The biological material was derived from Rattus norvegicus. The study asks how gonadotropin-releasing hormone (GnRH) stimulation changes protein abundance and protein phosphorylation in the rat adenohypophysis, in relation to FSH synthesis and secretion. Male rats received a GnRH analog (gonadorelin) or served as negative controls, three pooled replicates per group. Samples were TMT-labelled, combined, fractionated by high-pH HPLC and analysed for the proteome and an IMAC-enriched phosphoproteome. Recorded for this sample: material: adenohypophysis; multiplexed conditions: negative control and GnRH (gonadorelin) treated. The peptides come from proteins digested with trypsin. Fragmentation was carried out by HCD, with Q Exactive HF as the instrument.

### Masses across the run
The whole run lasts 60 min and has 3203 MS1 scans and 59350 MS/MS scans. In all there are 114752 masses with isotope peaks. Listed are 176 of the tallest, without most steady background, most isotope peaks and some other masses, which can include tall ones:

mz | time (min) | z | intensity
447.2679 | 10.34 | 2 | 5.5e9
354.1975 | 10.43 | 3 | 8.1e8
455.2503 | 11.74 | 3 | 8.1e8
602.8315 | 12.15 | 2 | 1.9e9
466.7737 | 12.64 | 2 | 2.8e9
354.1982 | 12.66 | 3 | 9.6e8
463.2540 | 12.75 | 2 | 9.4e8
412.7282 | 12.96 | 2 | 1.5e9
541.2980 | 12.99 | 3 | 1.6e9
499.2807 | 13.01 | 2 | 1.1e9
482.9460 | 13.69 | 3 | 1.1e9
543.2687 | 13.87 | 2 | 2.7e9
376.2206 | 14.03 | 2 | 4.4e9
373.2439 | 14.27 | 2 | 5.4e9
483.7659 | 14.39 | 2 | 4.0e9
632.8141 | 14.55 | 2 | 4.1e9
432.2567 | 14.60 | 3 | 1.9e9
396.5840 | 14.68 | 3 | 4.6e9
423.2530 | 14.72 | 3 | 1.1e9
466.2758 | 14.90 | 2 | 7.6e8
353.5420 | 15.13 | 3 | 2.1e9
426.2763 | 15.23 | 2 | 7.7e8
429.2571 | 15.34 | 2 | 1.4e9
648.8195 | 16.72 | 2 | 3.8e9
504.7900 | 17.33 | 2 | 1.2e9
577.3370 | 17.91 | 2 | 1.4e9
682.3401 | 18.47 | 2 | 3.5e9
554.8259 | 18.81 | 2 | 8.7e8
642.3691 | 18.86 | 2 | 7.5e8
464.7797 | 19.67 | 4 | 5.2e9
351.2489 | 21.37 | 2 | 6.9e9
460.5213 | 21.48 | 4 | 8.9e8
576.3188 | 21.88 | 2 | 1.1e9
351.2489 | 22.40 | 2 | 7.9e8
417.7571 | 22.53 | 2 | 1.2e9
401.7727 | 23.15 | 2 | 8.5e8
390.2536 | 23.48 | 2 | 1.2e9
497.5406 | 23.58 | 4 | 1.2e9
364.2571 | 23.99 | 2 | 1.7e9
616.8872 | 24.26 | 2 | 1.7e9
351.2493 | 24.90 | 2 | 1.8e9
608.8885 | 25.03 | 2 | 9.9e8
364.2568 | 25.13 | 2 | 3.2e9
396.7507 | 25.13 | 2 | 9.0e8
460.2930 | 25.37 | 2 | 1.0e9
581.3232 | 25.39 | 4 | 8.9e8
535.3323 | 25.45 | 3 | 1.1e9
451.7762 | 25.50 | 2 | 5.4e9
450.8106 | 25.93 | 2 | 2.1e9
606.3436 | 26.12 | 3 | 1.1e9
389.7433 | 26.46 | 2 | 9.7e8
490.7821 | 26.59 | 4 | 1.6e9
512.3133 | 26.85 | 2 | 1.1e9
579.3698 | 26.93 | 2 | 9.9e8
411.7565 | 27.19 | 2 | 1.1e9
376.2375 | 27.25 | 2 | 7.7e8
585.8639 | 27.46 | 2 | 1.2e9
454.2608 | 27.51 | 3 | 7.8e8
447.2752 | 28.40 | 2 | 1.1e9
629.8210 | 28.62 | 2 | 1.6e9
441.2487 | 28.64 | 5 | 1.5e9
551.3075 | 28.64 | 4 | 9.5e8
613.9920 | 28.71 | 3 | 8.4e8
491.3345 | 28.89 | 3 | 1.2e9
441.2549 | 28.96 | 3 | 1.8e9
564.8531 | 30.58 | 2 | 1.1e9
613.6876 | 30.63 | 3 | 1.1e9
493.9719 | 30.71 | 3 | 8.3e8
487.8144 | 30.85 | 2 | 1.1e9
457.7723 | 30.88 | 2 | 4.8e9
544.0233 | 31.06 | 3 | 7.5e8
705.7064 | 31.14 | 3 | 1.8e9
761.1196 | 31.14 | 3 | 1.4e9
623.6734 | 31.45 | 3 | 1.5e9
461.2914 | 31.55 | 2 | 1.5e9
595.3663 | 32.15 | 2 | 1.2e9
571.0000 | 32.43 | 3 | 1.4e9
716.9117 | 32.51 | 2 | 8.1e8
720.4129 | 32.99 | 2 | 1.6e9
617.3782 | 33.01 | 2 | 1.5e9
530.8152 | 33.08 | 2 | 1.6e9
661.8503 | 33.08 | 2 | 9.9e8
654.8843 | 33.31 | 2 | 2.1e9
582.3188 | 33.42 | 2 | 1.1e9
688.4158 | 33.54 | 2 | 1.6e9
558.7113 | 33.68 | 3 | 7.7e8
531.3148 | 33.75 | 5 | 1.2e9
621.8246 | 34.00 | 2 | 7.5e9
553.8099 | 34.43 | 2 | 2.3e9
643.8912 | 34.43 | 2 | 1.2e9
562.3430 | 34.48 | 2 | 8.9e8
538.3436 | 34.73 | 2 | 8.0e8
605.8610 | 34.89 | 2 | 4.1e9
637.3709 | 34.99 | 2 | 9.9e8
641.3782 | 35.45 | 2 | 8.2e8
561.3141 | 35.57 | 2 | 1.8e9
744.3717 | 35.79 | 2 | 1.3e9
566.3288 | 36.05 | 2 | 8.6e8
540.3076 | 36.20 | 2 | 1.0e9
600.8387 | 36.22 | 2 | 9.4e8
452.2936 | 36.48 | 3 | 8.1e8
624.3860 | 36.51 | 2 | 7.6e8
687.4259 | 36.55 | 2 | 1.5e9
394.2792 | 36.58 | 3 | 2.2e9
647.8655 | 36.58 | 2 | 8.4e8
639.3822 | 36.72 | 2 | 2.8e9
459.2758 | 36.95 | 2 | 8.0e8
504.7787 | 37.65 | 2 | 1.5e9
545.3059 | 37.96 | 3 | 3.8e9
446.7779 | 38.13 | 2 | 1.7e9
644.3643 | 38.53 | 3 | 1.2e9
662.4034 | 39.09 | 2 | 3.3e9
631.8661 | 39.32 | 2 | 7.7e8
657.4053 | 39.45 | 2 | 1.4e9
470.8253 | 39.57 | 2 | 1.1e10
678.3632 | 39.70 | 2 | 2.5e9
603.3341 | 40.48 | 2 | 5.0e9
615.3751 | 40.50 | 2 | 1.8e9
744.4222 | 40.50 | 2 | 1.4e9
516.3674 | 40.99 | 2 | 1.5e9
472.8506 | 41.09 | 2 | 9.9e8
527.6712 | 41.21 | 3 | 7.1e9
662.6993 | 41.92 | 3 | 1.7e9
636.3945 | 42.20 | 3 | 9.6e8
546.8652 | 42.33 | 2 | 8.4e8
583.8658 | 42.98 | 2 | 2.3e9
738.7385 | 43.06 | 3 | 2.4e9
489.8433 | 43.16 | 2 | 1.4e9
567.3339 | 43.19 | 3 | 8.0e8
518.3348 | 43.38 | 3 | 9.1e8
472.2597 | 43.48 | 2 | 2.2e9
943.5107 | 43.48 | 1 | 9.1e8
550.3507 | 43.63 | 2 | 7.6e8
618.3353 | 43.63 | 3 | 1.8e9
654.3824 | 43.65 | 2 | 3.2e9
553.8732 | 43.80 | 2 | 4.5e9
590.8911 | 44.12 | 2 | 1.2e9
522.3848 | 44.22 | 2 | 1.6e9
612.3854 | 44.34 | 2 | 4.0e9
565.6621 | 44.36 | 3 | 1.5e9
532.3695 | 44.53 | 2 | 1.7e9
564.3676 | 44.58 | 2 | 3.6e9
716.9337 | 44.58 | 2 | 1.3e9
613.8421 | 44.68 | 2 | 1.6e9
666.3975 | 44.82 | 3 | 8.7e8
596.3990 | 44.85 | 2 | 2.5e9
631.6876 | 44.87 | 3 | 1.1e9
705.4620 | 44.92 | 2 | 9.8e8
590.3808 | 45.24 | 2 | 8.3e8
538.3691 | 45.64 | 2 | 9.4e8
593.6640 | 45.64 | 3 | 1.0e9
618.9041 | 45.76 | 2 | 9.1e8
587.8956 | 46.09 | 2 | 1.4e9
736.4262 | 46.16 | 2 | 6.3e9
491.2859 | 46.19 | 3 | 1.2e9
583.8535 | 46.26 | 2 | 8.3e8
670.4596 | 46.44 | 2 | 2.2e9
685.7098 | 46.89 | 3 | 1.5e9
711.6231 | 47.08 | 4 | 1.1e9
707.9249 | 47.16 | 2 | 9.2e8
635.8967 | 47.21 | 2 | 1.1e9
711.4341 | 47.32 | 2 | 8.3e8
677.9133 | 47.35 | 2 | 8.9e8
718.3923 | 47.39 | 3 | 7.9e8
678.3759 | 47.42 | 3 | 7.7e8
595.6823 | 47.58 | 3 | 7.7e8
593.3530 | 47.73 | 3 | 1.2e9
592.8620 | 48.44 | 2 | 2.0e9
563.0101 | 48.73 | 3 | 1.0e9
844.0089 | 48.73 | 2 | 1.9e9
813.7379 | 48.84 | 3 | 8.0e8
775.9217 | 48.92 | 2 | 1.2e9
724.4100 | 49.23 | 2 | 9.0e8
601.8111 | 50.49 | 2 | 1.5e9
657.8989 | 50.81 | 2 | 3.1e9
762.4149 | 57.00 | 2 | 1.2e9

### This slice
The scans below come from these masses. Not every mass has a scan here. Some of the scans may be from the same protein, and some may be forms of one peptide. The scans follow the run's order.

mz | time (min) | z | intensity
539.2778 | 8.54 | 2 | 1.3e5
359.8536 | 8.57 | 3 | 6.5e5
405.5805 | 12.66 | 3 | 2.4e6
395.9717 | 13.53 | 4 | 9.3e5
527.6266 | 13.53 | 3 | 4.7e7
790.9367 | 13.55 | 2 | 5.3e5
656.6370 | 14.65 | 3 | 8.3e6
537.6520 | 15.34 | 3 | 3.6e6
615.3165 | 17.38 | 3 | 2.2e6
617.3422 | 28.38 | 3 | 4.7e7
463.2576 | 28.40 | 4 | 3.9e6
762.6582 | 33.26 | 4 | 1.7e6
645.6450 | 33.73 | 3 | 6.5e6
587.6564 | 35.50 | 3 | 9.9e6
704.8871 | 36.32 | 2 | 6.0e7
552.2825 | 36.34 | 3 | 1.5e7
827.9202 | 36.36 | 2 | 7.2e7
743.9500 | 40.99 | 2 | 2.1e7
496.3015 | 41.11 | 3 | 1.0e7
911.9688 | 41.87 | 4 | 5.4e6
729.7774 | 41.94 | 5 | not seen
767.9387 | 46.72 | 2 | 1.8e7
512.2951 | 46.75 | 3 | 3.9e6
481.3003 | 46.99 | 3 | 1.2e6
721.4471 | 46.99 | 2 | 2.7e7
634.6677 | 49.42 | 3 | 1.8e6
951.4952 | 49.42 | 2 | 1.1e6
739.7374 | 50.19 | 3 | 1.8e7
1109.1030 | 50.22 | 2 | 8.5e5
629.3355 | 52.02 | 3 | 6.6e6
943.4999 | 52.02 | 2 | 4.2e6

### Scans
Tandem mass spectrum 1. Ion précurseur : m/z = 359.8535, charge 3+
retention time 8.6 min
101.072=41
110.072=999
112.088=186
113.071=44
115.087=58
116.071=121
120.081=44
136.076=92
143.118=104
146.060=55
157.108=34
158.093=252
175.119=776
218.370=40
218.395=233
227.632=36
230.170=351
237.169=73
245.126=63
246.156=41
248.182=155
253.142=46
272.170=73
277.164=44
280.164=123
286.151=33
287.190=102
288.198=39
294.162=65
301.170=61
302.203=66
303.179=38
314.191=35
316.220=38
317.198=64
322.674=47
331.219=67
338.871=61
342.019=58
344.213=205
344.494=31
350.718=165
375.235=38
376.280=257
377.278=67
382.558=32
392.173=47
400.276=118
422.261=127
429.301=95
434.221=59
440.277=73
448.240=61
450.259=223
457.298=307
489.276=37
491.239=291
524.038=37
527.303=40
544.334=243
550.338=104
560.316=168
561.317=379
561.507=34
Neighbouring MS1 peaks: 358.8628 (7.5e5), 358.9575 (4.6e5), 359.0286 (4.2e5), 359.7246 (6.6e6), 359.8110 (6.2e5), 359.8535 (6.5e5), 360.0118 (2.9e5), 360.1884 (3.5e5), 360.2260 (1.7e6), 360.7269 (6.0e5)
Best match: [+229.1629]-GYHGMQR
Match confidence: very high, 99%
Source protein: Pseudouridylate synthase 1 homolog (Pus1, Q4KM92)
Annotation: [(175.119, "y1"), (303.179, "y2"), (434.221, "y3"), (491.239, "y4"), (287.190, "b1"), (450.259, "b2"), (294.162, "b3^2"), (322.674, "b4^2"), (157.108, "y1-H2O"), (158.093, "y1-NH3"), (286.151, "y2-NH3"), (422.261, "a2"), (101.072, "immonium Q"), (110.072, "immonium H"), (112.088, "immonium R-NH3"), (136.076, "immonium Y"), (230.170, "intact tag")]

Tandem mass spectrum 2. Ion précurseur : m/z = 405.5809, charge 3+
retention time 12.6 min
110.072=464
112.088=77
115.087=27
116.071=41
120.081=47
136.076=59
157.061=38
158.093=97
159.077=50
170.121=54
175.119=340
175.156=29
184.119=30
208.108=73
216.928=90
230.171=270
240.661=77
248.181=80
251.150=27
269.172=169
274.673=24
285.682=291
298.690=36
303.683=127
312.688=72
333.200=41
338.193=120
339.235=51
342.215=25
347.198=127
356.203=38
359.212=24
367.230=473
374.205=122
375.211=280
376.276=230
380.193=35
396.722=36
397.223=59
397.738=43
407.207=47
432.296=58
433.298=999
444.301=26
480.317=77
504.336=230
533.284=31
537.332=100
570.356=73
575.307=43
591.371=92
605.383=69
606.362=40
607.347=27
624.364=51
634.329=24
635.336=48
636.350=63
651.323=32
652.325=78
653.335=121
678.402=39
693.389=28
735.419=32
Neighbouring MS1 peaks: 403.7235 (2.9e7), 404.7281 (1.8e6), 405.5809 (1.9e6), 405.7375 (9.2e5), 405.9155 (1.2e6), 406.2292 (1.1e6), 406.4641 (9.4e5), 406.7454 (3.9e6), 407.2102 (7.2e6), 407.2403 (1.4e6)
Best match: [+229.1629]-HLGSSAGK[+229.1629]
Match confidence: very high, 99%
Source protein: Glycosyltransferase 8 domain-containing protein 1 (Glt8d1, Q6AYF6)
Annotation: [(376.276, "y1"), (433.298, "y2"), (504.336, "y3"), (591.371, "y4"), (678.402, "y5"), (735.419, "y6"), (367.230, "b1"), (184.119, "b1^2"), (480.317, "b2"), (240.661, "b2^2"), (537.332, "b3"), (269.172, "b3^2"), (624.364, "b4"), (312.688, "b4^2"), (356.203, "b5^2"), (359.212, "y6-H2O^2"), (606.362, "b4-H2O"), (303.683, "b4-H2O^2"), (693.389, "b5-H2O"), (347.198, "b5-H2O^2"), (339.235, "a1"), (159.077, "int(SA)"), (110.072, "immonium H"), (230.171, "intact tag")]

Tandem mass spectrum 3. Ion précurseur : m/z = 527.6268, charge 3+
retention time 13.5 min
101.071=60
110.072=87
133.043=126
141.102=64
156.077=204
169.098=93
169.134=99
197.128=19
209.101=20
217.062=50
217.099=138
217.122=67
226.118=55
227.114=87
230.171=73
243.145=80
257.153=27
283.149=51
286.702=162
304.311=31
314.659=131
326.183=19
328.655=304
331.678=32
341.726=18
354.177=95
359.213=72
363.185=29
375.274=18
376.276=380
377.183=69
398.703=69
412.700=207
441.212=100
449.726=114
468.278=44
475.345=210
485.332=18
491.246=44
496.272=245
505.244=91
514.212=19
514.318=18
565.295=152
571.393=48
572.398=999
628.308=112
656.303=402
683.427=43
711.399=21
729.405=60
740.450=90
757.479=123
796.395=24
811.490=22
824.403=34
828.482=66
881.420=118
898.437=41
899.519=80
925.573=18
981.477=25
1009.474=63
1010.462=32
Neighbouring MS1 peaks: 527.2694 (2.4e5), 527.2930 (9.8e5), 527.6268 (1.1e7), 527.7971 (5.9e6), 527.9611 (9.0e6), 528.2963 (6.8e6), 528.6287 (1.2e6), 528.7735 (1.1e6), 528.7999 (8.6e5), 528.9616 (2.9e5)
Best match: [+229.1629]-EHC[+57.0215]PAGQPVK[+229.1629]
Match confidence: very high, 99%
Source protein: Pre-mRNA-processing-splicing factor 8 (Prpf8, G3V6H2)
Annotation: [(376.276, "y1"), (475.345, "y2"), (572.398, "y3"), (286.702, "y3^2"), (757.479, "y5"), (925.573, "y7"), (359.213, "b1"), (496.272, "b2"), (656.303, "b3"), (328.655, "b3^2"), (377.183, "b4^2"), (412.700, "b5^2"), (881.420, "b6"), (441.212, "b6^2"), (1009.474, "b7"), (505.244, "b7^2"), (683.427, "y4-NH3"), (740.450, "y5-NH3"), (811.490, "y6-NH3"), (468.278, "a2"), (628.308, "a3"), (981.477, "a7"), (141.102, "int(PA-CO)"), (169.098, "int(PA)"), (169.134, "int(PV-CO)"), (197.128, "int(PV)"), (226.118, "int(QP)"), (354.177, "int(PAGQ)"), (101.071, "immonium Q"), (110.072, "immonium H"), (133.043, "immonium C(cam)"), (230.171, "intact tag")]

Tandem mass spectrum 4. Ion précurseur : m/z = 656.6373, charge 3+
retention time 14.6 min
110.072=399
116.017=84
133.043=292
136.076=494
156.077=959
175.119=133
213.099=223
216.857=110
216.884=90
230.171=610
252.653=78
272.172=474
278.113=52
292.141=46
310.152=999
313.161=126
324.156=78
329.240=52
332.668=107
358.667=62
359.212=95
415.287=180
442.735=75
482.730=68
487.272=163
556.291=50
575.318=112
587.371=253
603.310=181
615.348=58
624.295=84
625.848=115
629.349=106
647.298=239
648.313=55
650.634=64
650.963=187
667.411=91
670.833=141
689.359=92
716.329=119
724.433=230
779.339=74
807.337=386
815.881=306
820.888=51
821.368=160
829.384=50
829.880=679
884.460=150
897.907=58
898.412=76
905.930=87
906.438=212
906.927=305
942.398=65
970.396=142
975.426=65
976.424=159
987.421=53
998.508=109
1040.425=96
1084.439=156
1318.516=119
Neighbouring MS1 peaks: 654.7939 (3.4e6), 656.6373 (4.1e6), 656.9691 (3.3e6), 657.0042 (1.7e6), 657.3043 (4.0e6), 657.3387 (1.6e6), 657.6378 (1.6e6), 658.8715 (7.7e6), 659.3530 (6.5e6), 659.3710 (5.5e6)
Best match: [+229.1629]-EQC[+57.0215]C[+57.0215]YNC[+57.0215]GK[+229.1629]PGH
Match confidence: very high, 99%
Source protein: CCHC-type zinc finger nucleic acid binding protein (Cnbp, P62634)
Annotation: [(156.077, "y1"), (213.099, "y2"), (310.152, "y3"), (667.411, "y4"), (724.433, "y5"), (884.460, "y6"), (442.735, "y6^2"), (998.508, "y7"), (359.212, "b1"), (487.272, "b2"), (647.298, "b3"), (807.337, "b4"), (970.396, "b5"), (1084.439, "b6"), (829.880, "b9^2"), (292.141, "y3-H2O"), (821.368, "b9-NH3^2"), (897.907, "b11-H2O^2"), (898.412, "b11-NH3^2"), (779.339, "a4"), (942.398, "a5"), (650.634, "prec-H2O^3"), (650.963, "prec-NH3^3"), (278.113, "int(YN)"), (415.287, "int(GK[+229.1629])"), (575.318, "int(C[+57.0215]GK[+229.1629])"), (689.359, "int(NC[+57.0215]GK[+229.1629])"), (110.072, "immonium H"), (133.043, "immonium C(cam)"), (136.076, "immonium Y"), (230.171, "intact tag")]

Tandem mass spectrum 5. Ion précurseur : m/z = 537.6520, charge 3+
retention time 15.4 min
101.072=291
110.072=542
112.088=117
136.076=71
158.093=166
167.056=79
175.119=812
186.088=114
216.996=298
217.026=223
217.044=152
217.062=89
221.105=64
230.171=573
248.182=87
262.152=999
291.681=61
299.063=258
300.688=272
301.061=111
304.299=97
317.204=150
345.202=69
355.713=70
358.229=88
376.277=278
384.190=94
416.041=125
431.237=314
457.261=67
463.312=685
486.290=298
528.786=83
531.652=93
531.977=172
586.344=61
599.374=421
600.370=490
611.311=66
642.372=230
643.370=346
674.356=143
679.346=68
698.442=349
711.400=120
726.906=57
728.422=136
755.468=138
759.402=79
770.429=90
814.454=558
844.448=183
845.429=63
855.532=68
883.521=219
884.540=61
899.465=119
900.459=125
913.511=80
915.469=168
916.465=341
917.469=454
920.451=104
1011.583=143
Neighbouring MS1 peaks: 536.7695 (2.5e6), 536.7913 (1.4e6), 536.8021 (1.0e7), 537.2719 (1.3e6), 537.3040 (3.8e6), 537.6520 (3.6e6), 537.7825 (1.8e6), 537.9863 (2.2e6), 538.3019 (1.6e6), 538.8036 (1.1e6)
Best match: [+229.1629]-QQLVGQQHSK[+229.1629]
Match confidence: very high, 99%
Source protein: Nucleolar protein 1 (Nop2, D4ACW1)
Annotation: [(376.277, "y1"), (463.312, "y2"), (600.370, "y3"), (300.688, "y3^2"), (728.422, "y4"), (913.511, "y6"), (457.261, "y6^2"), (358.229, "b1"), (486.290, "b2"), (599.374, "b3"), (698.442, "b4"), (755.468, "b5"), (883.521, "b6"), (1011.583, "b7"), (291.681, "y3-H2O^2"), (711.400, "y4-NH3"), (355.713, "y4-H2O^2"), (855.532, "a6"), (531.652, "prec-H2O^3"), (531.977, "prec-NH3^3"), (101.072, "immonium Q"), (110.072, "immonium H"), (230.171, "intact tag")]

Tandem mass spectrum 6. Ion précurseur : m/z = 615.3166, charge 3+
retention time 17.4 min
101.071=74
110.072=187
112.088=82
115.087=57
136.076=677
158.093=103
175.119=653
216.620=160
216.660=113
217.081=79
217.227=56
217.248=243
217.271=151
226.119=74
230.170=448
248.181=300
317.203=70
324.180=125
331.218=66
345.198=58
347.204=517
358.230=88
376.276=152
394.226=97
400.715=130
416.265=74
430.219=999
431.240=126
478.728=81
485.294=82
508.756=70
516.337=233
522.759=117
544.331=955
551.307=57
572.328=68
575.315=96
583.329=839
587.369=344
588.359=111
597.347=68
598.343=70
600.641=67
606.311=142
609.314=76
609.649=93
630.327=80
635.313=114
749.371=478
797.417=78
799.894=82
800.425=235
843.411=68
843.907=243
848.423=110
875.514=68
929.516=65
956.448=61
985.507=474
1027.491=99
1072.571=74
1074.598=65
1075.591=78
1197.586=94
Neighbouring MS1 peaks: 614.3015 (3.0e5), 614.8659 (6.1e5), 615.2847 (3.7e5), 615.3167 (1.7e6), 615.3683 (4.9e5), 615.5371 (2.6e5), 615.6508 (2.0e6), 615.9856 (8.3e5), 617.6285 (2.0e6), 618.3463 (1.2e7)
Best match: [+229.1629]-TC[+57.0215]RPDGGAPQLDTAR
Match confidence: very high, 99%
Source protein: Fibulin-2 (Fbln2, G3V6X1)
Annotation: [(175.119, "y1"), (347.204, "y3"), (575.315, "y5"), (800.425, "y7"), (400.715, "y7^2"), (985.507, "y10"), (1197.586, "y12"), (331.218, "b1"), (324.180, "b3^2"), (430.219, "b5^2"), (522.759, "b8^2"), (635.313, "b10^2"), (749.371, "b12^2"), (799.894, "b13^2"), (158.093, "y1-NH3"), (630.327, "b3-NH3"), (956.448, "b7-NH3"), (478.728, "b7-NH3^2"), (1027.491, "b8-NH3"), (609.314, "prec-H2O^3"), (226.119, "int(GAP)"), (101.071, "immonium Q"), (112.088, "immonium R-NH3"), (230.170, "intact tag"), (609.649, "prec-H2O^3 iso1")]

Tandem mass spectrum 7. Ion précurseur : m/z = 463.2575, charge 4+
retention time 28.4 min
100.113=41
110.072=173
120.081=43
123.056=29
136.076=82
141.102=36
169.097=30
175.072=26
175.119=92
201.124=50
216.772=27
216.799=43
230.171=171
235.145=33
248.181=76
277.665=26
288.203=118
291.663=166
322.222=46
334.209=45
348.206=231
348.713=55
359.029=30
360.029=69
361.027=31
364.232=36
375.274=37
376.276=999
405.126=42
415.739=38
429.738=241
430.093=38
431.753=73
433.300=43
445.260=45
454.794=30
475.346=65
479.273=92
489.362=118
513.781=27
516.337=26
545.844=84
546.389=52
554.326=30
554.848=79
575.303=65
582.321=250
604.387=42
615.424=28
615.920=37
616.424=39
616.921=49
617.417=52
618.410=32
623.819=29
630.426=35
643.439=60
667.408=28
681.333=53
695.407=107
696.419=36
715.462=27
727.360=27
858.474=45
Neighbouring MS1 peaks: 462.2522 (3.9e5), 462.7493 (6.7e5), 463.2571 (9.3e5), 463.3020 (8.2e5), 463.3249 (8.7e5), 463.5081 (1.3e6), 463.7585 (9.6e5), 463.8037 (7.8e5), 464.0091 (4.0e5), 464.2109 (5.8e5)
Best match: [+229.1629]-TNHIYVSSDDIK[+229.1629]
Match confidence: very high, 99%
Source protein: Pre-mRNA-processing-splicing factor 8 (Prpf8, G3V6H2)
Annotation: [(376.276, "y1"), (489.362, "y2"), (604.387, "y3"), (445.260, "b2"), (582.321, "b3"), (291.663, "b3^2"), (695.407, "b4"), (348.206, "b4^2"), (858.474, "b5"), (429.738, "b5^2"), (479.273, "b6^2"), (623.819, "b9^2"), (681.333, "b10^2"), (513.781, "b7-H2O^2"), (554.326, "a3"), (667.408, "a4"), (175.072, "int(SS)"), (405.126, "int(SSDD)"), (110.072, "immonium H"), (136.076, "immonium Y"), (230.171, "intact tag")]

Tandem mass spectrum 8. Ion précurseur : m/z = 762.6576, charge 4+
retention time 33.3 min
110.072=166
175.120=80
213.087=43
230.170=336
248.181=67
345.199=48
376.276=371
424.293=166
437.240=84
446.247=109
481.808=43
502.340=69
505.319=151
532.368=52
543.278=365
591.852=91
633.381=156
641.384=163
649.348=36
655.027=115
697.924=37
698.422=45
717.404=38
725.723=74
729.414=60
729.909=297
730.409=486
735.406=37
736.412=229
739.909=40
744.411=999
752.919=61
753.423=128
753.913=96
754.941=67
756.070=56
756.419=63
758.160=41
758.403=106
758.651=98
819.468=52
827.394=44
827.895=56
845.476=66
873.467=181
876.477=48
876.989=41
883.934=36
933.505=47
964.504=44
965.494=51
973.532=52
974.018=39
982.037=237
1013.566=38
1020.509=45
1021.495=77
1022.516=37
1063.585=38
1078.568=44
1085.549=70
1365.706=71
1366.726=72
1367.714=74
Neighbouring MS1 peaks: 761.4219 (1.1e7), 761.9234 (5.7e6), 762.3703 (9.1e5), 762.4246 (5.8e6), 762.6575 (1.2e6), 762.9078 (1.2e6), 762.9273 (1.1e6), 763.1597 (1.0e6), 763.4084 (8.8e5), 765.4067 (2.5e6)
Best match: [+229.1629]-YLTEHPDPNNENIVGYN[+0.9840]NK[+229.1629]K[+229.1629]
Match confidence: high, 95%
Source protein: Pre-mRNA-processing-splicing factor 8 (Prpf8, G3V6H2)
Annotation: [(376.276, "y1"), (424.293, "y3^2"), (481.808, "y4^2"), (591.852, "y6^2"), (641.384, "y7^2"), (697.924, "y8^2"), (754.941, "y9^2"), (819.468, "y10^2"), (933.505, "y12^2"), (982.037, "y13^2"), (655.027, "y13^3"), (725.723, "y15^3"), (736.412, "b4"), (873.467, "b5"), (437.240, "b5^2"), (1085.549, "b7"), (543.278, "b7^2"), (827.394, "b12^2"), (883.934, "b13^2"), (973.532, "y13-NH3^2"), (845.476, "a5"), (758.160, "prec-H2O^4"), (758.403, "prec-NH3^4"), (110.072, "immonium H"), (230.170, "intact tag"), (698.422, "y8^2 iso1"), (758.651, "prec-NH3^4 iso1"), (827.895, "b12^2 iso1")]

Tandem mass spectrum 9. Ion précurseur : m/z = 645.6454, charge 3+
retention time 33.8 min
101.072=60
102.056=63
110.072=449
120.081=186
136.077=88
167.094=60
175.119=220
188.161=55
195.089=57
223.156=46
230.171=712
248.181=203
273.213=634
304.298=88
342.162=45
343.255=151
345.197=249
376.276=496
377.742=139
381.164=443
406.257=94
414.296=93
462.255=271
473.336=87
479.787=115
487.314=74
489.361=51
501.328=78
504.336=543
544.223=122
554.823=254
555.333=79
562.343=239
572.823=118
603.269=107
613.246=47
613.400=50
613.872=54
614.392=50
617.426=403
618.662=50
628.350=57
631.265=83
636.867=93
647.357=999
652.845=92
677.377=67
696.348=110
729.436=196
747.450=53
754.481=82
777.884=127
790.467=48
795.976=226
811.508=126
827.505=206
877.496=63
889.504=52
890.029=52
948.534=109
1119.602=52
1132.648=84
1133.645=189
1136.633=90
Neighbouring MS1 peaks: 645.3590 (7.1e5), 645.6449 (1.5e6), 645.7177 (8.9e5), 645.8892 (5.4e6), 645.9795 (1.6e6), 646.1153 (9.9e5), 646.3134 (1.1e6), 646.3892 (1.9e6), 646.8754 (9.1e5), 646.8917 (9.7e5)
Best match: [+229.1629]-C[+47.9847]YSC[+57.0215]GEFGHIQK[+229.1629]
Match confidence: high, 90%
Source protein: CCHC-type zinc finger nucleic acid binding protein (Cnbp, P62634)
Annotation: [(376.276, "y1"), (504.336, "y2"), (617.426, "y3"), (754.481, "y4"), (377.742, "y4^2"), (811.508, "y5"), (406.257, "y5^2"), (479.787, "y6^2"), (572.823, "y8^2"), (652.845, "y9^2"), (696.348, "y10^2"), (777.884, "y11^2"), (381.164, "b1"), (544.223, "b2"), (631.265, "b3"), (487.314, "y2-NH3"), (613.246, "b3-H2O"), (603.269, "a3"), (101.072, "immonium Q"), (102.056, "immonium E"), (110.072, "immonium H"), (120.081, "immonium F"), (136.077, "immonium Y"), (230.171, "intact tag")]

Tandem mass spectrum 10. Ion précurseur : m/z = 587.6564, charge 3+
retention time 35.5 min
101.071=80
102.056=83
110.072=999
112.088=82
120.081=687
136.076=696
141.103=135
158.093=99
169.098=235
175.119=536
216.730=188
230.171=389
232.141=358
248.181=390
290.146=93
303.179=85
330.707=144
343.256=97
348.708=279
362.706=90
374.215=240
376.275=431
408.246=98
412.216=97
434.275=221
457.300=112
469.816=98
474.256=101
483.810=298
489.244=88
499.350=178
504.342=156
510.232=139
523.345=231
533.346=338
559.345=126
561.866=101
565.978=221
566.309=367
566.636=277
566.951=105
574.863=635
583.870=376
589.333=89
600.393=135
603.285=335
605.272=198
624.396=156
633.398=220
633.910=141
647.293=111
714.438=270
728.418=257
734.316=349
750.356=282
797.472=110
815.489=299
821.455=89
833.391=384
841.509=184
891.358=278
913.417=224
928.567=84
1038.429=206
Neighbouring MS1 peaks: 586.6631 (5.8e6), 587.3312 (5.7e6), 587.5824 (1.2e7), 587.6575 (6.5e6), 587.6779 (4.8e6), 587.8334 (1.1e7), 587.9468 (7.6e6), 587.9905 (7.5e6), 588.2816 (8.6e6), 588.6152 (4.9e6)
Best match: [+229.1629]-LGVTNTIVSHYDGR
Match confidence: very high, 99%
Source protein: Nucleolar protein 1 (Nop2, D4ACW1)
Annotation: [(175.119, "y1"), (232.141, "y2"), (510.232, "y4"), (647.293, "y5"), (734.316, "y6"), (833.391, "y7"), (343.256, "b1"), (499.350, "b3"), (600.393, "b4"), (714.438, "b5"), (815.489, "b6"), (928.567, "b7"), (158.093, "y1-NH3"), (797.472, "b6-H2O"), (110.072, "immonium H"), (112.088, "immonium R-NH3"), (136.076, "immonium Y"), (230.171, "intact tag")]

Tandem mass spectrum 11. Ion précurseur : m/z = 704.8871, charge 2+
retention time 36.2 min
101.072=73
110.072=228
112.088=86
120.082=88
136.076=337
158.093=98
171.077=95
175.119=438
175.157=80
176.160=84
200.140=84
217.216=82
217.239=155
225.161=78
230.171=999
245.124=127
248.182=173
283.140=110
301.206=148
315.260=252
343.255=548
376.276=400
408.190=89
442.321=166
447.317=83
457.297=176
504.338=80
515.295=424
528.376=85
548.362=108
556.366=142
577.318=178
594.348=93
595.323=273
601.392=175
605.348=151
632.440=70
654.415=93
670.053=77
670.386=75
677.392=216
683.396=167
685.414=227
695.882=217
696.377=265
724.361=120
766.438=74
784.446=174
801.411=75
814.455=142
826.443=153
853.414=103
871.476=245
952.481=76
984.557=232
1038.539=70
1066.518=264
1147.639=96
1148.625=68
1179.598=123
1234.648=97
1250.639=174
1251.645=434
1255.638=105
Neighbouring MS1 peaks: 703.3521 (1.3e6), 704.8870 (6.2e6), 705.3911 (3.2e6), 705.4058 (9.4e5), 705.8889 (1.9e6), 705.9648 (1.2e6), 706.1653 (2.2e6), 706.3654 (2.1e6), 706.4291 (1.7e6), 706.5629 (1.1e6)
Best match: [+229.1629]-LNVEEGLYSR
Match confidence: very high, 99%
Source protein: Glycosyltransferase 8 domain-containing protein 1 (Glt8d1, Q6AYF6)
Annotation: [(175.119, "y1"), (595.323, "y5"), (724.361, "y6"), (853.414, "y7"), (952.481, "y8"), (1066.518, "y9"), (343.255, "b1"), (457.297, "b2"), (556.366, "b3"), (685.414, "b4"), (814.455, "b5"), (871.476, "b6"), (984.557, "b7"), (1147.639, "b8"), (1234.648, "b9"), (158.093, "y1-NH3"), (245.124, "y2-NH3"), (408.190, "y3-NH3"), (577.318, "y5-H2O"), (315.260, "a1"), (528.376, "a3"), (695.882, "prec-H2O^2"), (696.377, "prec-NH3^2"), (112.088, "immonium R-NH3"), (136.076, "immonium Y"), (230.171, "intact tag")]

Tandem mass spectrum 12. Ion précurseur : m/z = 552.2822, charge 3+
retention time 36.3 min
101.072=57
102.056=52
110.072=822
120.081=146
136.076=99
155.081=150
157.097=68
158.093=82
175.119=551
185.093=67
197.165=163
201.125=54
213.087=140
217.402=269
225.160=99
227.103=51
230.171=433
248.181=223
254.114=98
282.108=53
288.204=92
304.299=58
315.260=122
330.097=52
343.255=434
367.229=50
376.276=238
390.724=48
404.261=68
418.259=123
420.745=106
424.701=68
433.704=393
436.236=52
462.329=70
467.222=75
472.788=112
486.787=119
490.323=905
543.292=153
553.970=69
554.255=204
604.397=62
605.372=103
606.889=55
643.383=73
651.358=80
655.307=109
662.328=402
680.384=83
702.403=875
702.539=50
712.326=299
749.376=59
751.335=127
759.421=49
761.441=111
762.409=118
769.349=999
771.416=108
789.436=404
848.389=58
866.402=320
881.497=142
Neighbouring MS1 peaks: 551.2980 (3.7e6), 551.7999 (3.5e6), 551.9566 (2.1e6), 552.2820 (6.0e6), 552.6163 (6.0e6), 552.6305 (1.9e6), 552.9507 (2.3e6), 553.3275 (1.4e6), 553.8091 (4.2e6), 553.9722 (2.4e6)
Best match: [+229.1629]-IFPDSPGGTSYER
Match confidence: very high, 99%
Source protein: NADH dehydrogenase [ubiquinone] 1 beta subcomplex subunit 9 (Ndufb9, B5DER0)
Annotation: [(175.119, "y1"), (467.222, "y3"), (554.255, "y4"), (655.307, "y5"), (712.326, "y6"), (769.349, "y7"), (866.402, "y8"), (433.704, "y8^2"), (343.255, "b1"), (490.323, "b2"), (702.403, "b4"), (789.436, "b5"), (158.093, "y1-NH3"), (751.335, "y7-H2O"), (848.389, "y8-H2O"), (424.701, "y8-H2O^2"), (315.260, "a1"), (462.329, "a2"), (761.441, "a5"), (155.081, "int(PG)"), (157.097, "int(SP-CO)"), (185.093, "int(SP)"), (213.087, "int(PD)"), (102.056, "immonium E"), (120.081, "immonium F"), (136.076, "immonium Y"), (230.171, "intact tag")]

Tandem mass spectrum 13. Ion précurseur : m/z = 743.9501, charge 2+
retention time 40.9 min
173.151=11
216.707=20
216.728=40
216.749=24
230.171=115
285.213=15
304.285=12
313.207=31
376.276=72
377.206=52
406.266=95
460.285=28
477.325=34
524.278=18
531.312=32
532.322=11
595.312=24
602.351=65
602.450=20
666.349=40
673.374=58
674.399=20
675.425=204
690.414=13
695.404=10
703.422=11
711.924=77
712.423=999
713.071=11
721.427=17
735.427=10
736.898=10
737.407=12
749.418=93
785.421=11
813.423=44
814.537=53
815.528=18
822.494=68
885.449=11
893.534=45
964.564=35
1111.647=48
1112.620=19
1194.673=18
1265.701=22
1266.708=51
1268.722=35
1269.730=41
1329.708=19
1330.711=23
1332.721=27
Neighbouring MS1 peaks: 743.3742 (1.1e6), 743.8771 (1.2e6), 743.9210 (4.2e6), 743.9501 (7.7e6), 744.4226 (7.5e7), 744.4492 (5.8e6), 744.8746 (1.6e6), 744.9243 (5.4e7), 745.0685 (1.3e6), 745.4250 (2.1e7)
Best match: [+229.1629]-NLTDPDLIK[+229.1629]
Match confidence: high, 90%
Source protein: LYR motif-containing protein 1 (Lyrm1, B2RYU8)
Annotation: [(376.276, "y1"), (602.450, "y3"), (814.537, "y5"), (673.374, "b4"), (885.449, "b6"), (735.427, "prec-NH3^2"), (230.171, "intact tag")]
Further peaks fit a co-eluting peptide: [+229.1629]-M[+15.9949]FAAFPTTK[+229.1629] [z=2] - y2 477.325, b2 524.278, b3 595.312, b4 666.349, y4 675.425, b5 813.423, y5 822.494, y6 893.534, y7 964.564, y8 1111.647

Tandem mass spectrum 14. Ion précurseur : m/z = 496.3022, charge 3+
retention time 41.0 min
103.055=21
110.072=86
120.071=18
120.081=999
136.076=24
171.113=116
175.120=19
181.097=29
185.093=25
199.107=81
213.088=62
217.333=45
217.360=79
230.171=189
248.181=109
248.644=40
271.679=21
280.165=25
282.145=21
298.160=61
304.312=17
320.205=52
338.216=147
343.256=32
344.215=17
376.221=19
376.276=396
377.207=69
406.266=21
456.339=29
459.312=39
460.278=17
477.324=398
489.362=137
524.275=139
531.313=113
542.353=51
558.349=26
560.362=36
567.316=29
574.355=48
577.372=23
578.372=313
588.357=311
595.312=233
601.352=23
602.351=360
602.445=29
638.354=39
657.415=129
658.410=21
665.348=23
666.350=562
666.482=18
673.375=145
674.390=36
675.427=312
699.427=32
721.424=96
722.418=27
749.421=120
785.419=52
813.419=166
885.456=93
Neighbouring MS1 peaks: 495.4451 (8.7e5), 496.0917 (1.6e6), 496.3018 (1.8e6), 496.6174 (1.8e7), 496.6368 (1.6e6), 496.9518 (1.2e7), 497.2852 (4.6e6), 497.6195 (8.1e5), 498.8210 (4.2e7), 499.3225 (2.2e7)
The same neutral mass as scan 13, in a different charge state and at about the same time. Shared peaks include scan 13's b4, b6, y1 and y3.
Best match: [+229.1629]-NLTDPDLIK[+229.1629]
Match confidence: high, 90%
Source protein: LYR motif-containing protein 1 (Lyrm1, B2RYU8)
Annotation: [(376.276, "y1"), (489.362, "y2"), (602.445, "y3"), (344.215, "b1"), (558.349, "b3"), (673.375, "b4"), (885.456, "b6"), (230.171, "intact tag")]
Further peaks fit a co-eluting peptide: [+229.1629]-M[+15.9949]FAAFPTTK[+229.1629] [z=3] - y2 477.324, b2 524.275, y3 578.372, b3 595.312, b4 666.350, y4 675.427, b5 813.419

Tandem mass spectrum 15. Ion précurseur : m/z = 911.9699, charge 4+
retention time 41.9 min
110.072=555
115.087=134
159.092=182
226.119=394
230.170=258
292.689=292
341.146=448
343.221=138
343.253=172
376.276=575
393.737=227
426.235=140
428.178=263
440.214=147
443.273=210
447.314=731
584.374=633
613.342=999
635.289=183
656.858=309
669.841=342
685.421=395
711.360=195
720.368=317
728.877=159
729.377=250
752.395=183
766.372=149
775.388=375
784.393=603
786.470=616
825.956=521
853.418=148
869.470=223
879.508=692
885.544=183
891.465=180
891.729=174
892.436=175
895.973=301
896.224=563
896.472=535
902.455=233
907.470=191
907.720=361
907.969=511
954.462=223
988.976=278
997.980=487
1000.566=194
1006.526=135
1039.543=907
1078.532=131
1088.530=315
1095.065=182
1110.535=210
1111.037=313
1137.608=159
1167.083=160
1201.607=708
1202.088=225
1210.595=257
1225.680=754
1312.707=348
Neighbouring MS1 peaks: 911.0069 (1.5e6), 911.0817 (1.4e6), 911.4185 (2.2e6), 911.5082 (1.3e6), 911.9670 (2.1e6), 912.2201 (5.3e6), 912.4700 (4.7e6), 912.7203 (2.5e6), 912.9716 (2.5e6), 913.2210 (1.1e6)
Best match: [+229.1629]-EM[+15.9949]EPLGWIHTQPNESPQLSPQDVTTHAK[+229.1629]
Match confidence: very high, 98%
Source protein: Pre-mRNA-processing-splicing factor 8 (Prpf8, G3V6H2)
Annotation: [(376.276, "y1"), (447.314, "y2"), (584.374, "y3"), (292.689, "y3^2"), (685.421, "y4"), (786.470, "y5"), (393.737, "y5^2"), (885.544, "y6"), (443.273, "y6^2"), (1000.566, "y7"), (1225.680, "y9"), (613.342, "y9^2"), (1312.707, "y10"), (656.858, "y10^2"), (825.956, "y13^2"), (869.470, "y14^2"), (1039.543, "y17^2"), (635.289, "b3"), (902.455, "b6"), (1088.530, "b7"), (1201.607, "b8"), (669.841, "b9^2"), (720.368, "b10^2"), (784.393, "b11^2"), (954.462, "b14^2"), (997.980, "b15^2"), (1110.535, "b17^2"), (1167.083, "b18^2"), (1210.595, "b19^2"), (1095.065, "y18-NH3^2"), (711.360, "b10-H2O^2"), (775.388, "b11-H2O^2"), (988.976, "b15-H2O^2"), (1202.088, "b19-NH3^2"), (895.973, "prec-CH4SO^4"), (907.470, "prec-H2O^4"), (907.720, "prec-NH3^4"), (226.119, "int(QP)"), (341.146, "int(PNE)"), (426.235, "int(SPQL)"), (428.178, "int(PNES)"), (440.214, "int(PQDV)"), (110.072, "immonium H"), (159.092, "immonium W"), (230.170, "intact tag"), (896.224, "prec-CH4SO^4 iso1"), (896.472, "prec-CH4SO^4 iso2"), (907.969, "prec-NH3^4 iso1"), (1111.037, "b17^2 iso1")]

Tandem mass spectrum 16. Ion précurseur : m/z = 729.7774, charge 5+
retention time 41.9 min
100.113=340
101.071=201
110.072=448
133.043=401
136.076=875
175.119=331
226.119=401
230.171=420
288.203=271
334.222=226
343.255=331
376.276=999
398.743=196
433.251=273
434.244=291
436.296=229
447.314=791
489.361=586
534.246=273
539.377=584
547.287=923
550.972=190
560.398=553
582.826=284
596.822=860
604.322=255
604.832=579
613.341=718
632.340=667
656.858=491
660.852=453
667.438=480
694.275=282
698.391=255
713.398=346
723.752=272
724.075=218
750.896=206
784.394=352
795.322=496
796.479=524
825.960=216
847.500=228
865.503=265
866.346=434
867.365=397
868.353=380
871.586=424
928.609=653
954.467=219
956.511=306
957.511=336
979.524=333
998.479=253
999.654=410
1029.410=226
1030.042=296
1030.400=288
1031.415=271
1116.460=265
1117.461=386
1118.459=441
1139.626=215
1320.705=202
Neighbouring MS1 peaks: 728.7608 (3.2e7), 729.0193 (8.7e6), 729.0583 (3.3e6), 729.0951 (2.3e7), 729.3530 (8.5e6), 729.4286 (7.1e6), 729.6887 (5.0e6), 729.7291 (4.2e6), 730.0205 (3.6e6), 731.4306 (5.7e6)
The same neutral mass as scan 15, in a different charge state and at about the same time. Recurring here: that scan's b11^2, b14^2, y1, y2, y9^2, y10^2 and y13^2.
Best match: [+229.1629]-EM[+15.9949]EPLGWIHTQPNESPQLSPQDVTTHAK[+229.1629]
Match confidence: high, 90%
Source protein: Pre-mRNA-processing-splicing factor 8 (Prpf8, G3V6H2)
Annotation: [(376.276, "y1"), (447.314, "y2"), (613.341, "y9^2"), (656.858, "y10^2"), (713.398, "y11^2"), (825.960, "y13^2"), (550.972, "y13^3"), (784.394, "b11^2"), (954.467, "b14^2"), (604.832, "y9-NH3^2"), (101.071, "immonium Q"), (110.072, "immonium H"), (230.171, "intact tag")]
Further peaks fit a co-eluting peptide: [+229.1629]-LPVQEC[+57.0215]LSYATC[+57.0215]AQC[+57.0215]R [z=3] - y1 175.119, y4 534.246, b3 539.377, b4 667.438, y5 694.275, y6 795.322, b5 796.479, b6 956.511, y9 1116.460

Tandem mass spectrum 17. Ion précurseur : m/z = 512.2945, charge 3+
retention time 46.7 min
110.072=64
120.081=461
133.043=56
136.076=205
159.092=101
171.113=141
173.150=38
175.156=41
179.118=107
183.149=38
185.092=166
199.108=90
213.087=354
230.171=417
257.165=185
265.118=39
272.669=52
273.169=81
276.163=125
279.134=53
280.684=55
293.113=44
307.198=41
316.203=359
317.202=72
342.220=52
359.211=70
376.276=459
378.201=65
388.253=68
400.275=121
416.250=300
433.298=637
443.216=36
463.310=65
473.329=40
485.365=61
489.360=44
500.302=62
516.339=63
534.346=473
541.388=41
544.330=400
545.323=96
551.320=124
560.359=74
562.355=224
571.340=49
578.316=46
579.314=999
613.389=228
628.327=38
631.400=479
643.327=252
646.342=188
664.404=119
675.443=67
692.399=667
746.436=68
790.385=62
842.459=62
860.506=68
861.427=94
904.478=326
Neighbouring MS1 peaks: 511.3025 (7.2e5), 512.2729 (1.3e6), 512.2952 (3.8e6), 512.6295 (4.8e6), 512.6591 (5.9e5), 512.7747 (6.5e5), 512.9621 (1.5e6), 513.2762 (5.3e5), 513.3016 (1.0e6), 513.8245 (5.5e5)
Best match: [+229.1629]-WYIPDPTGK[+229.1629]
Match confidence: very high, 99%
Source protein: Glycosyltransferase 8 domain-containing protein 1 (Glt8d1, Q6AYF6)
Annotation: [(376.276, "y1"), (433.298, "y2"), (534.346, "y3"), (631.400, "y4"), (316.203, "y4^2"), (416.250, "b1"), (579.314, "b2"), (692.399, "b3"), (904.478, "b5"), (516.339, "y3-H2O"), (613.389, "y4-H2O"), (307.198, "y4-H2O^2"), (388.253, "a1"), (551.320, "a2"), (664.404, "a3"), (171.113, "int(PT-CO)"), (185.092, "int(PD-CO)"), (199.108, "int(PT)"), (213.087, "int(PD)"), (136.076, "immonium Y"), (159.092, "immonium W"), (230.171, "intact tag")]

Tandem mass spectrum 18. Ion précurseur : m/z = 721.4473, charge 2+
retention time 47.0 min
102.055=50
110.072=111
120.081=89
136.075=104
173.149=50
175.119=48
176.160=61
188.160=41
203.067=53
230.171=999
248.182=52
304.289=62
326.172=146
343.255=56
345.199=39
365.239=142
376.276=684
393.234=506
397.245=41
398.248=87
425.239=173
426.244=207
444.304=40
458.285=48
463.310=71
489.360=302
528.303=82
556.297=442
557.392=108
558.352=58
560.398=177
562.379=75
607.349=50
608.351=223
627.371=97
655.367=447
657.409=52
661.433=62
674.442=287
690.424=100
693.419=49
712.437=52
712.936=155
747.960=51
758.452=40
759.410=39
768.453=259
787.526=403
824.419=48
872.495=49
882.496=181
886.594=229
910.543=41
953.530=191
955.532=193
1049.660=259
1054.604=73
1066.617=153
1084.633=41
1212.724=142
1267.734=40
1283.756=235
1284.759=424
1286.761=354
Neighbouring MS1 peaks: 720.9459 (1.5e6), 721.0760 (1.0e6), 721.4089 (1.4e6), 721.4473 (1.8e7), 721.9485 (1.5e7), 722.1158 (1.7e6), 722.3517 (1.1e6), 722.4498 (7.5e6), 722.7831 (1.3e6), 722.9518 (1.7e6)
Best match: [+229.1629]-YYVLNALK[+229.1629]
Match confidence: very high, 99%
Source protein: Pre-mRNA-processing-splicing factor 8 (Prpf8, G3V6H2)
Annotation: [(376.276, "y1"), (489.360, "y2"), (560.398, "y3"), (674.442, "y4"), (787.526, "y5"), (886.594, "y6"), (1049.660, "y7"), (393.234, "b1"), (556.297, "b2"), (655.367, "b3"), (768.453, "b4"), (882.496, "b5"), (953.530, "b6"), (1066.617, "b7"), (657.409, "y4-NH3"), (365.239, "a1"), (528.303, "a2"), (627.371, "a3"), (712.437, "prec-H2O^2"), (712.936, "prec-NH3^2"), (136.075, "immonium Y"), (230.171, "intact tag")]

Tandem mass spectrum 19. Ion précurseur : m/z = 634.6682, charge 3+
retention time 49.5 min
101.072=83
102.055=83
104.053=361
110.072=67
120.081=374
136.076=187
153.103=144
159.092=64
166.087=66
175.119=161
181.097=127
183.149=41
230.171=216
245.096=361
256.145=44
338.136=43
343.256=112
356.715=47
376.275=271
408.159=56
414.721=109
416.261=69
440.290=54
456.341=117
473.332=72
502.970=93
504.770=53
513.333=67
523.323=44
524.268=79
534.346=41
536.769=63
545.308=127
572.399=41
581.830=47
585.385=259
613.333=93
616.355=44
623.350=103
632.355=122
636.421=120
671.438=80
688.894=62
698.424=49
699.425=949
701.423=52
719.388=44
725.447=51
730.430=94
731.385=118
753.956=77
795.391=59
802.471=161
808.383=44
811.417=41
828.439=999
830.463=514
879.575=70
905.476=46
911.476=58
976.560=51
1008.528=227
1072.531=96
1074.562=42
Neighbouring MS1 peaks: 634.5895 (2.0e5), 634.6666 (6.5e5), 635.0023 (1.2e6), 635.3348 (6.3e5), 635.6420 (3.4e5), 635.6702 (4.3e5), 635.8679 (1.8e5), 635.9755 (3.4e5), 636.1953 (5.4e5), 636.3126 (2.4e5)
Best match: [+229.1629]-LLENMPM[+15.9949]PWEQIR
Match confidence: very high, 99%
Source protein: Pre-mRNA-processing-splicing factor 8 (Prpf8, G3V6H2)
Annotation: [(175.119, "y1"), (416.261, "y3"), (545.308, "y4"), (731.385, "y5"), (828.439, "y6"), (414.721, "y6^2"), (1072.531, "y8"), (536.769, "y8^2"), (343.256, "b1"), (456.341, "b2"), (585.385, "b3"), (699.425, "b4"), (830.463, "b5"), (1074.562, "b7"), (811.417, "y6-NH3"), (911.476, "y7-CH4SO"), (1008.528, "y8-CH4SO"), (504.770, "y8-CH4SO^2"), (802.471, "a5"), (613.333, "prec-CH4SO^3"), (245.096, "int(PM[+15.9949])"), (101.072, "immonium Q"), (102.055, "immonium E"), (104.053, "immonium M"), (159.092, "immonium W"), (230.171, "intact tag")]

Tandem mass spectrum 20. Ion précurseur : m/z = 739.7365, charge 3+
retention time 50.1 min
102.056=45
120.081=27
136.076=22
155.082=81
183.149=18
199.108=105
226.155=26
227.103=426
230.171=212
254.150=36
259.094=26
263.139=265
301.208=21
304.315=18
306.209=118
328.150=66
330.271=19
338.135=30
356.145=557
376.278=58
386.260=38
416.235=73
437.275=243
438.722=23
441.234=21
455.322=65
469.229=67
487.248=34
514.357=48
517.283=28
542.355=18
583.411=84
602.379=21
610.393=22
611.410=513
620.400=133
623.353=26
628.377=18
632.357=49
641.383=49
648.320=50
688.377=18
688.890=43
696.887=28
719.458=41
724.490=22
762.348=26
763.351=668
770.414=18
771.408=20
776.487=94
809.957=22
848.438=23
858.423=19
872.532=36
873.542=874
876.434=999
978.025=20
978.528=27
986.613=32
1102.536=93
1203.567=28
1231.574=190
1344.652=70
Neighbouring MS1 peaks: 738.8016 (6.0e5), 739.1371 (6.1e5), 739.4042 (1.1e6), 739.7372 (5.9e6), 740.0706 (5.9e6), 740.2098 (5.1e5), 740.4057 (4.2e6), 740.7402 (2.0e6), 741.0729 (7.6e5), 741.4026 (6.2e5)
Best match: [+229.1629]-ADTMDLPEELPGVK[+229.1629]PF
Match confidence: very high, 99%
Source protein: Methylmalonyl-CoA mutase, mitochondrial (Mmut, D3ZKG1)
Annotation: [(263.139, "y2"), (620.400, "y3"), (719.458, "y4"), (776.487, "y5"), (873.542, "y6"), (437.275, "y6^2"), (301.208, "b1"), (416.235, "b2"), (517.283, "b3"), (648.320, "b4"), (763.351, "b5"), (876.434, "b6"), (1102.536, "b8"), (1231.574, "b9"), (1344.652, "b10"), (978.025, "b14^2"), (858.423, "b6-H2O"), (848.438, "a6"), (155.082, "int(PG)"), (199.108, "int(PE-CO)"), (227.103, "int(PE)"), (254.150, "int(PGV)"), (259.094, "int(EE)"), (338.135, "int(PEE-H2O)"), (356.145, "int(PEE)"), (455.322, "int(K[+229.1629]P)"), (469.229, "int(LPEE)"), (514.357, "int(GVK[+229.1629])"), (611.410, "int(PGVK[+229.1629])"), (102.056, "immonium E"), (120.081, "immonium F"), (230.171, "intact tag"), (978.528, "b14^2 iso1")]

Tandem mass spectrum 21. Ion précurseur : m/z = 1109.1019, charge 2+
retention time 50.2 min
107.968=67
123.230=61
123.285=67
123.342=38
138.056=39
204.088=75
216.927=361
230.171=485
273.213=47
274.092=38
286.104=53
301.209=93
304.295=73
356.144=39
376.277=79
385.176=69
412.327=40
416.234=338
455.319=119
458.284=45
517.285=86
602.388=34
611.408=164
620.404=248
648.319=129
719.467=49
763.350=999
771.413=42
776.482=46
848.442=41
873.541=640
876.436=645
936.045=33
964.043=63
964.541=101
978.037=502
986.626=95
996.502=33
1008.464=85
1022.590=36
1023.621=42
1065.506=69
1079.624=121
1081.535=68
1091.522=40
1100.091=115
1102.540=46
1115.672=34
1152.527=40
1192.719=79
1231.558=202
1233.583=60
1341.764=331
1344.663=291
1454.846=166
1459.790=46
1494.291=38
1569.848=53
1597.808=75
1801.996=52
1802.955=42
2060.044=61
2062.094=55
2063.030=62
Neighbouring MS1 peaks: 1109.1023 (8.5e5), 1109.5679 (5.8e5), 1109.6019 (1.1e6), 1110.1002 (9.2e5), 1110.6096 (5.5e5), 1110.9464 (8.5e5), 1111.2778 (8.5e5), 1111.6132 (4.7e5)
The same neutral mass as scan 20, at another charge and at about the same time. Shared peaks include scan 20's b8, b9, b10, b14^2, y3, y4, y5 and y6.
Best match: [+229.1629]-ADTMDLPEELPGVK[+229.1629]PF
Match confidence: very high, 99%
Source protein: Methylmalonyl-CoA mutase, mitochondrial (Mmut, D3ZKG1)
Annotation: [(620.404, "y3"), (719.467, "y4"), (776.482, "y5"), (873.541, "y6"), (986.626, "y7"), (1115.672, "y8"), (1341.764, "y10"), (1454.846, "y11"), (1569.848, "y12"), (1801.996, "y14"), (301.209, "b1"), (416.234, "b2"), (517.285, "b3"), (648.319, "b4"), (763.350, "b5"), (876.436, "b6"), (1102.540, "b8"), (1231.558, "b9"), (1344.663, "b10"), (1597.808, "b13"), (978.037, "b14^2"), (602.388, "y3-H2O"), (273.213, "a1"), (848.442, "a6"), (1100.091, "prec-H2O^2"), (356.144, "int(PEE)"), (455.319, "int(K[+229.1629]P)"), (611.408, "int(PGVK[+229.1629])"), (230.171, "intact tag")]

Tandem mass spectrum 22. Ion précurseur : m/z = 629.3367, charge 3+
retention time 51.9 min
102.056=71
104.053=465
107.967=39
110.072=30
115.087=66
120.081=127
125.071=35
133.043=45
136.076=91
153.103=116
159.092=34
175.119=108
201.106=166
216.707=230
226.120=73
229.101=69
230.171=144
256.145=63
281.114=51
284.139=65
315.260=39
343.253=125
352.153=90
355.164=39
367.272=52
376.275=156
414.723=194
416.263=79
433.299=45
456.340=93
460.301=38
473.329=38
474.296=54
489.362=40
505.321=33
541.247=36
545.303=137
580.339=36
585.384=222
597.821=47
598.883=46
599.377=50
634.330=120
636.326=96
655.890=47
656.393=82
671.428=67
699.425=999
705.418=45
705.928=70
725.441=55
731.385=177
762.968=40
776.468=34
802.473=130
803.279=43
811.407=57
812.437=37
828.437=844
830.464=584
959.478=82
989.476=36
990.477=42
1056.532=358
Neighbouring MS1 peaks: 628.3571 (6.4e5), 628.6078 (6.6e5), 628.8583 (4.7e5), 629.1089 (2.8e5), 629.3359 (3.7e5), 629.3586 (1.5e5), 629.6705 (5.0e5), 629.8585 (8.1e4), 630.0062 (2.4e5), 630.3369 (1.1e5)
Compared with scan 19, this peptide measures about 15.99 Da lighter. The peaks in common include that scan's b4, b5, y1, y3, y4, y5, y6 and y6^2. Shifted by that mass: scan 19's y8 to 1056.532.
Best match: [+229.1629]-LLENMPMPWEQIR
Match confidence: very high, 99%
Source protein: Pre-mRNA-processing-splicing factor 8 (Prpf8, G3V6H2)
Annotation: [(175.119, "y1"), (416.263, "y3"), (545.303, "y4"), (731.385, "y5"), (828.437, "y6"), (414.723, "y6^2"), (959.478, "y7"), (1056.532, "y8"), (343.253, "b1"), (456.340, "b2"), (585.384, "b3"), (699.425, "b4"), (830.464, "b5"), (811.407, "y6-NH3"), (315.260, "a1"), (671.428, "a4"), (802.473, "a5"), (201.106, "int(MP-CO)"), (229.101, "int(MP)"), (256.145, "int(PW-CO)"), (284.139, "int(PW)"), (102.056, "immonium E"), (104.053, "immonium M"), (159.092, "immonium W"), (230.171, "intact tag")]

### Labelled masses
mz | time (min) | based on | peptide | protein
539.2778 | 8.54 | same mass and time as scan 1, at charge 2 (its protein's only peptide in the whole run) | [+229.1629]-GYHGMQR | Pus1 (rests on one peptide)
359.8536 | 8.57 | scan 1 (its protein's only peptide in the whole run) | [+229.1629]-GYHGMQR | Pus1 (rests on one peptide)
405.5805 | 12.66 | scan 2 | [+229.1629]-HLGSSAGK[+229.1629] | Glt8d1
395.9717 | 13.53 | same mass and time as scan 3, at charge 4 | [+229.1629]-EHC[+57.0215]PAGQPVK[+229.1629] | Prpf8
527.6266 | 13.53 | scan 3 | [+229.1629]-EHC[+57.0215]PAGQPVK[+229.1629] | Prpf8
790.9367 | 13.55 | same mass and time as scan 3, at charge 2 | [+229.1629]-EHC[+57.0215]PAGQPVK[+229.1629] | Prpf8
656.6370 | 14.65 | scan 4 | [+229.1629]-EQC[+57.0215]C[+57.0215]YNC[+57.0215]GK[+229.1629]PGH | Cnbp
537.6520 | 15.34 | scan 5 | [+229.1629]-QQLVGQQHSK[+229.1629] | Nop2
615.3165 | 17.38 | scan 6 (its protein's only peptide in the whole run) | [+229.1629]-TC[+57.0215]RPDGGAPQLDTAR | Fbln2 (rests on one peptide)
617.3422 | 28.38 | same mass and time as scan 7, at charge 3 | [+229.1629]-TNHIYVSSDDIK[+229.1629] | Prpf8
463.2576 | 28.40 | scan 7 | [+229.1629]-TNHIYVSSDDIK[+229.1629] | Prpf8
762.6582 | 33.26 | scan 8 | [+229.1629]-YLTEHPDPNNENIVGYN[+0.9840]NK[+229.1629]K[+229.1629] | Prpf8
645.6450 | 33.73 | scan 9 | [+229.1629]-C[+47.9847]YSC[+57.0215]GEFGHIQK[+229.1629] | Cnbp
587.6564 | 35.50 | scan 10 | [+229.1629]-LGVTNTIVSHYDGR | Nop2
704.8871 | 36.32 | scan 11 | [+229.1629]-LNVEEGLYSR | Glt8d1
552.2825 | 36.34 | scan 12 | [+229.1629]-IFPDSPGGTSYER | Ndufb9
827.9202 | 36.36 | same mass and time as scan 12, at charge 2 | [+229.1629]-IFPDSPGGTSYER | Ndufb9
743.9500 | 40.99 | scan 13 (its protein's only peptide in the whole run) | [+229.1629]-NLTDPDLIK[+229.1629] | Lyrm1 (rests on one peptide)
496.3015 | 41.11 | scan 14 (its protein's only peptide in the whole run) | [+229.1629]-NLTDPDLIK[+229.1629] | Lyrm1 (rests on one peptide)
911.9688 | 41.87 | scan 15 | [+229.1629]-EM[+15.9949]EPLGWIHTQPNESPQLSPQDVTTHAK[+229.1629] | Prpf8
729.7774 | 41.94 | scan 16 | [+229.1629]-EM[+15.9949]EPLGWIHTQPNESPQLSPQDVTTHAK[+229.1629] | Prpf8
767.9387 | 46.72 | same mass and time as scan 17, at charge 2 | [+229.1629]-WYIPDPTGK[+229.1629] | Glt8d1
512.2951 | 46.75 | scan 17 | [+229.1629]-WYIPDPTGK[+229.1629] | Glt8d1
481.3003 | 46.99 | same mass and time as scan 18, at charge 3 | [+229.1629]-YYVLNALK[+229.1629] | Prpf8
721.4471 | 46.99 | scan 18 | [+229.1629]-YYVLNALK[+229.1629] | Prpf8
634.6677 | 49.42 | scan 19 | [+229.1629]-LLENMPM[+15.9949]PWEQIR | Prpf8
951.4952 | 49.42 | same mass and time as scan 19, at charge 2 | [+229.1629]-LLENMPM[+15.9949]PWEQIR | Prpf8
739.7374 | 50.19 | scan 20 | [+229.1629]-ADTMDLPEELPGVK[+229.1629]PF | Mmut
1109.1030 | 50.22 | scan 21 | [+229.1629]-ADTMDLPEELPGVK[+229.1629]PF | Mmut
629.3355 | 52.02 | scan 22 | [+229.1629]-LLENMPMPWEQIR | Prpf8
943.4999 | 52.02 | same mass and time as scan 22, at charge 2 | [+229.1629]-LLENMPMPWEQIR | Prpf8

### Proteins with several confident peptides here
- Scans 2, 11 and 17: 3 peptides of Glycosyltransferase 8 domain-containing protein 1 (Glt8d1, Q6AYF6). These scans cover residues 268-277, 307-314 and 349-357 of its 371 residues.
- Scans 3, 7, 8, 15, 16, 18, 19 and 22: 6 peptides of Pre-mRNA-processing-splicing factor 8 (Prpf8, G3V6H2). These scans cover residues 102-114, 433-442, 453-460, 1113-1132, 2087-2098 and 2171-2198 of its 2335 residues.
- Scans 4 and 9: 2 peptides of CCHC-type zinc finger nucleic acid binding protein (Cnbp, P62634). These scans cover residues 95-106 and 119-130 of its 177 residues.
- Scans 5 and 10: 2 peptides of Nucleolar protein 1 (Nop2, D4ACW1). These scans cover residues 416-429 and 619-628 of its 776 residues.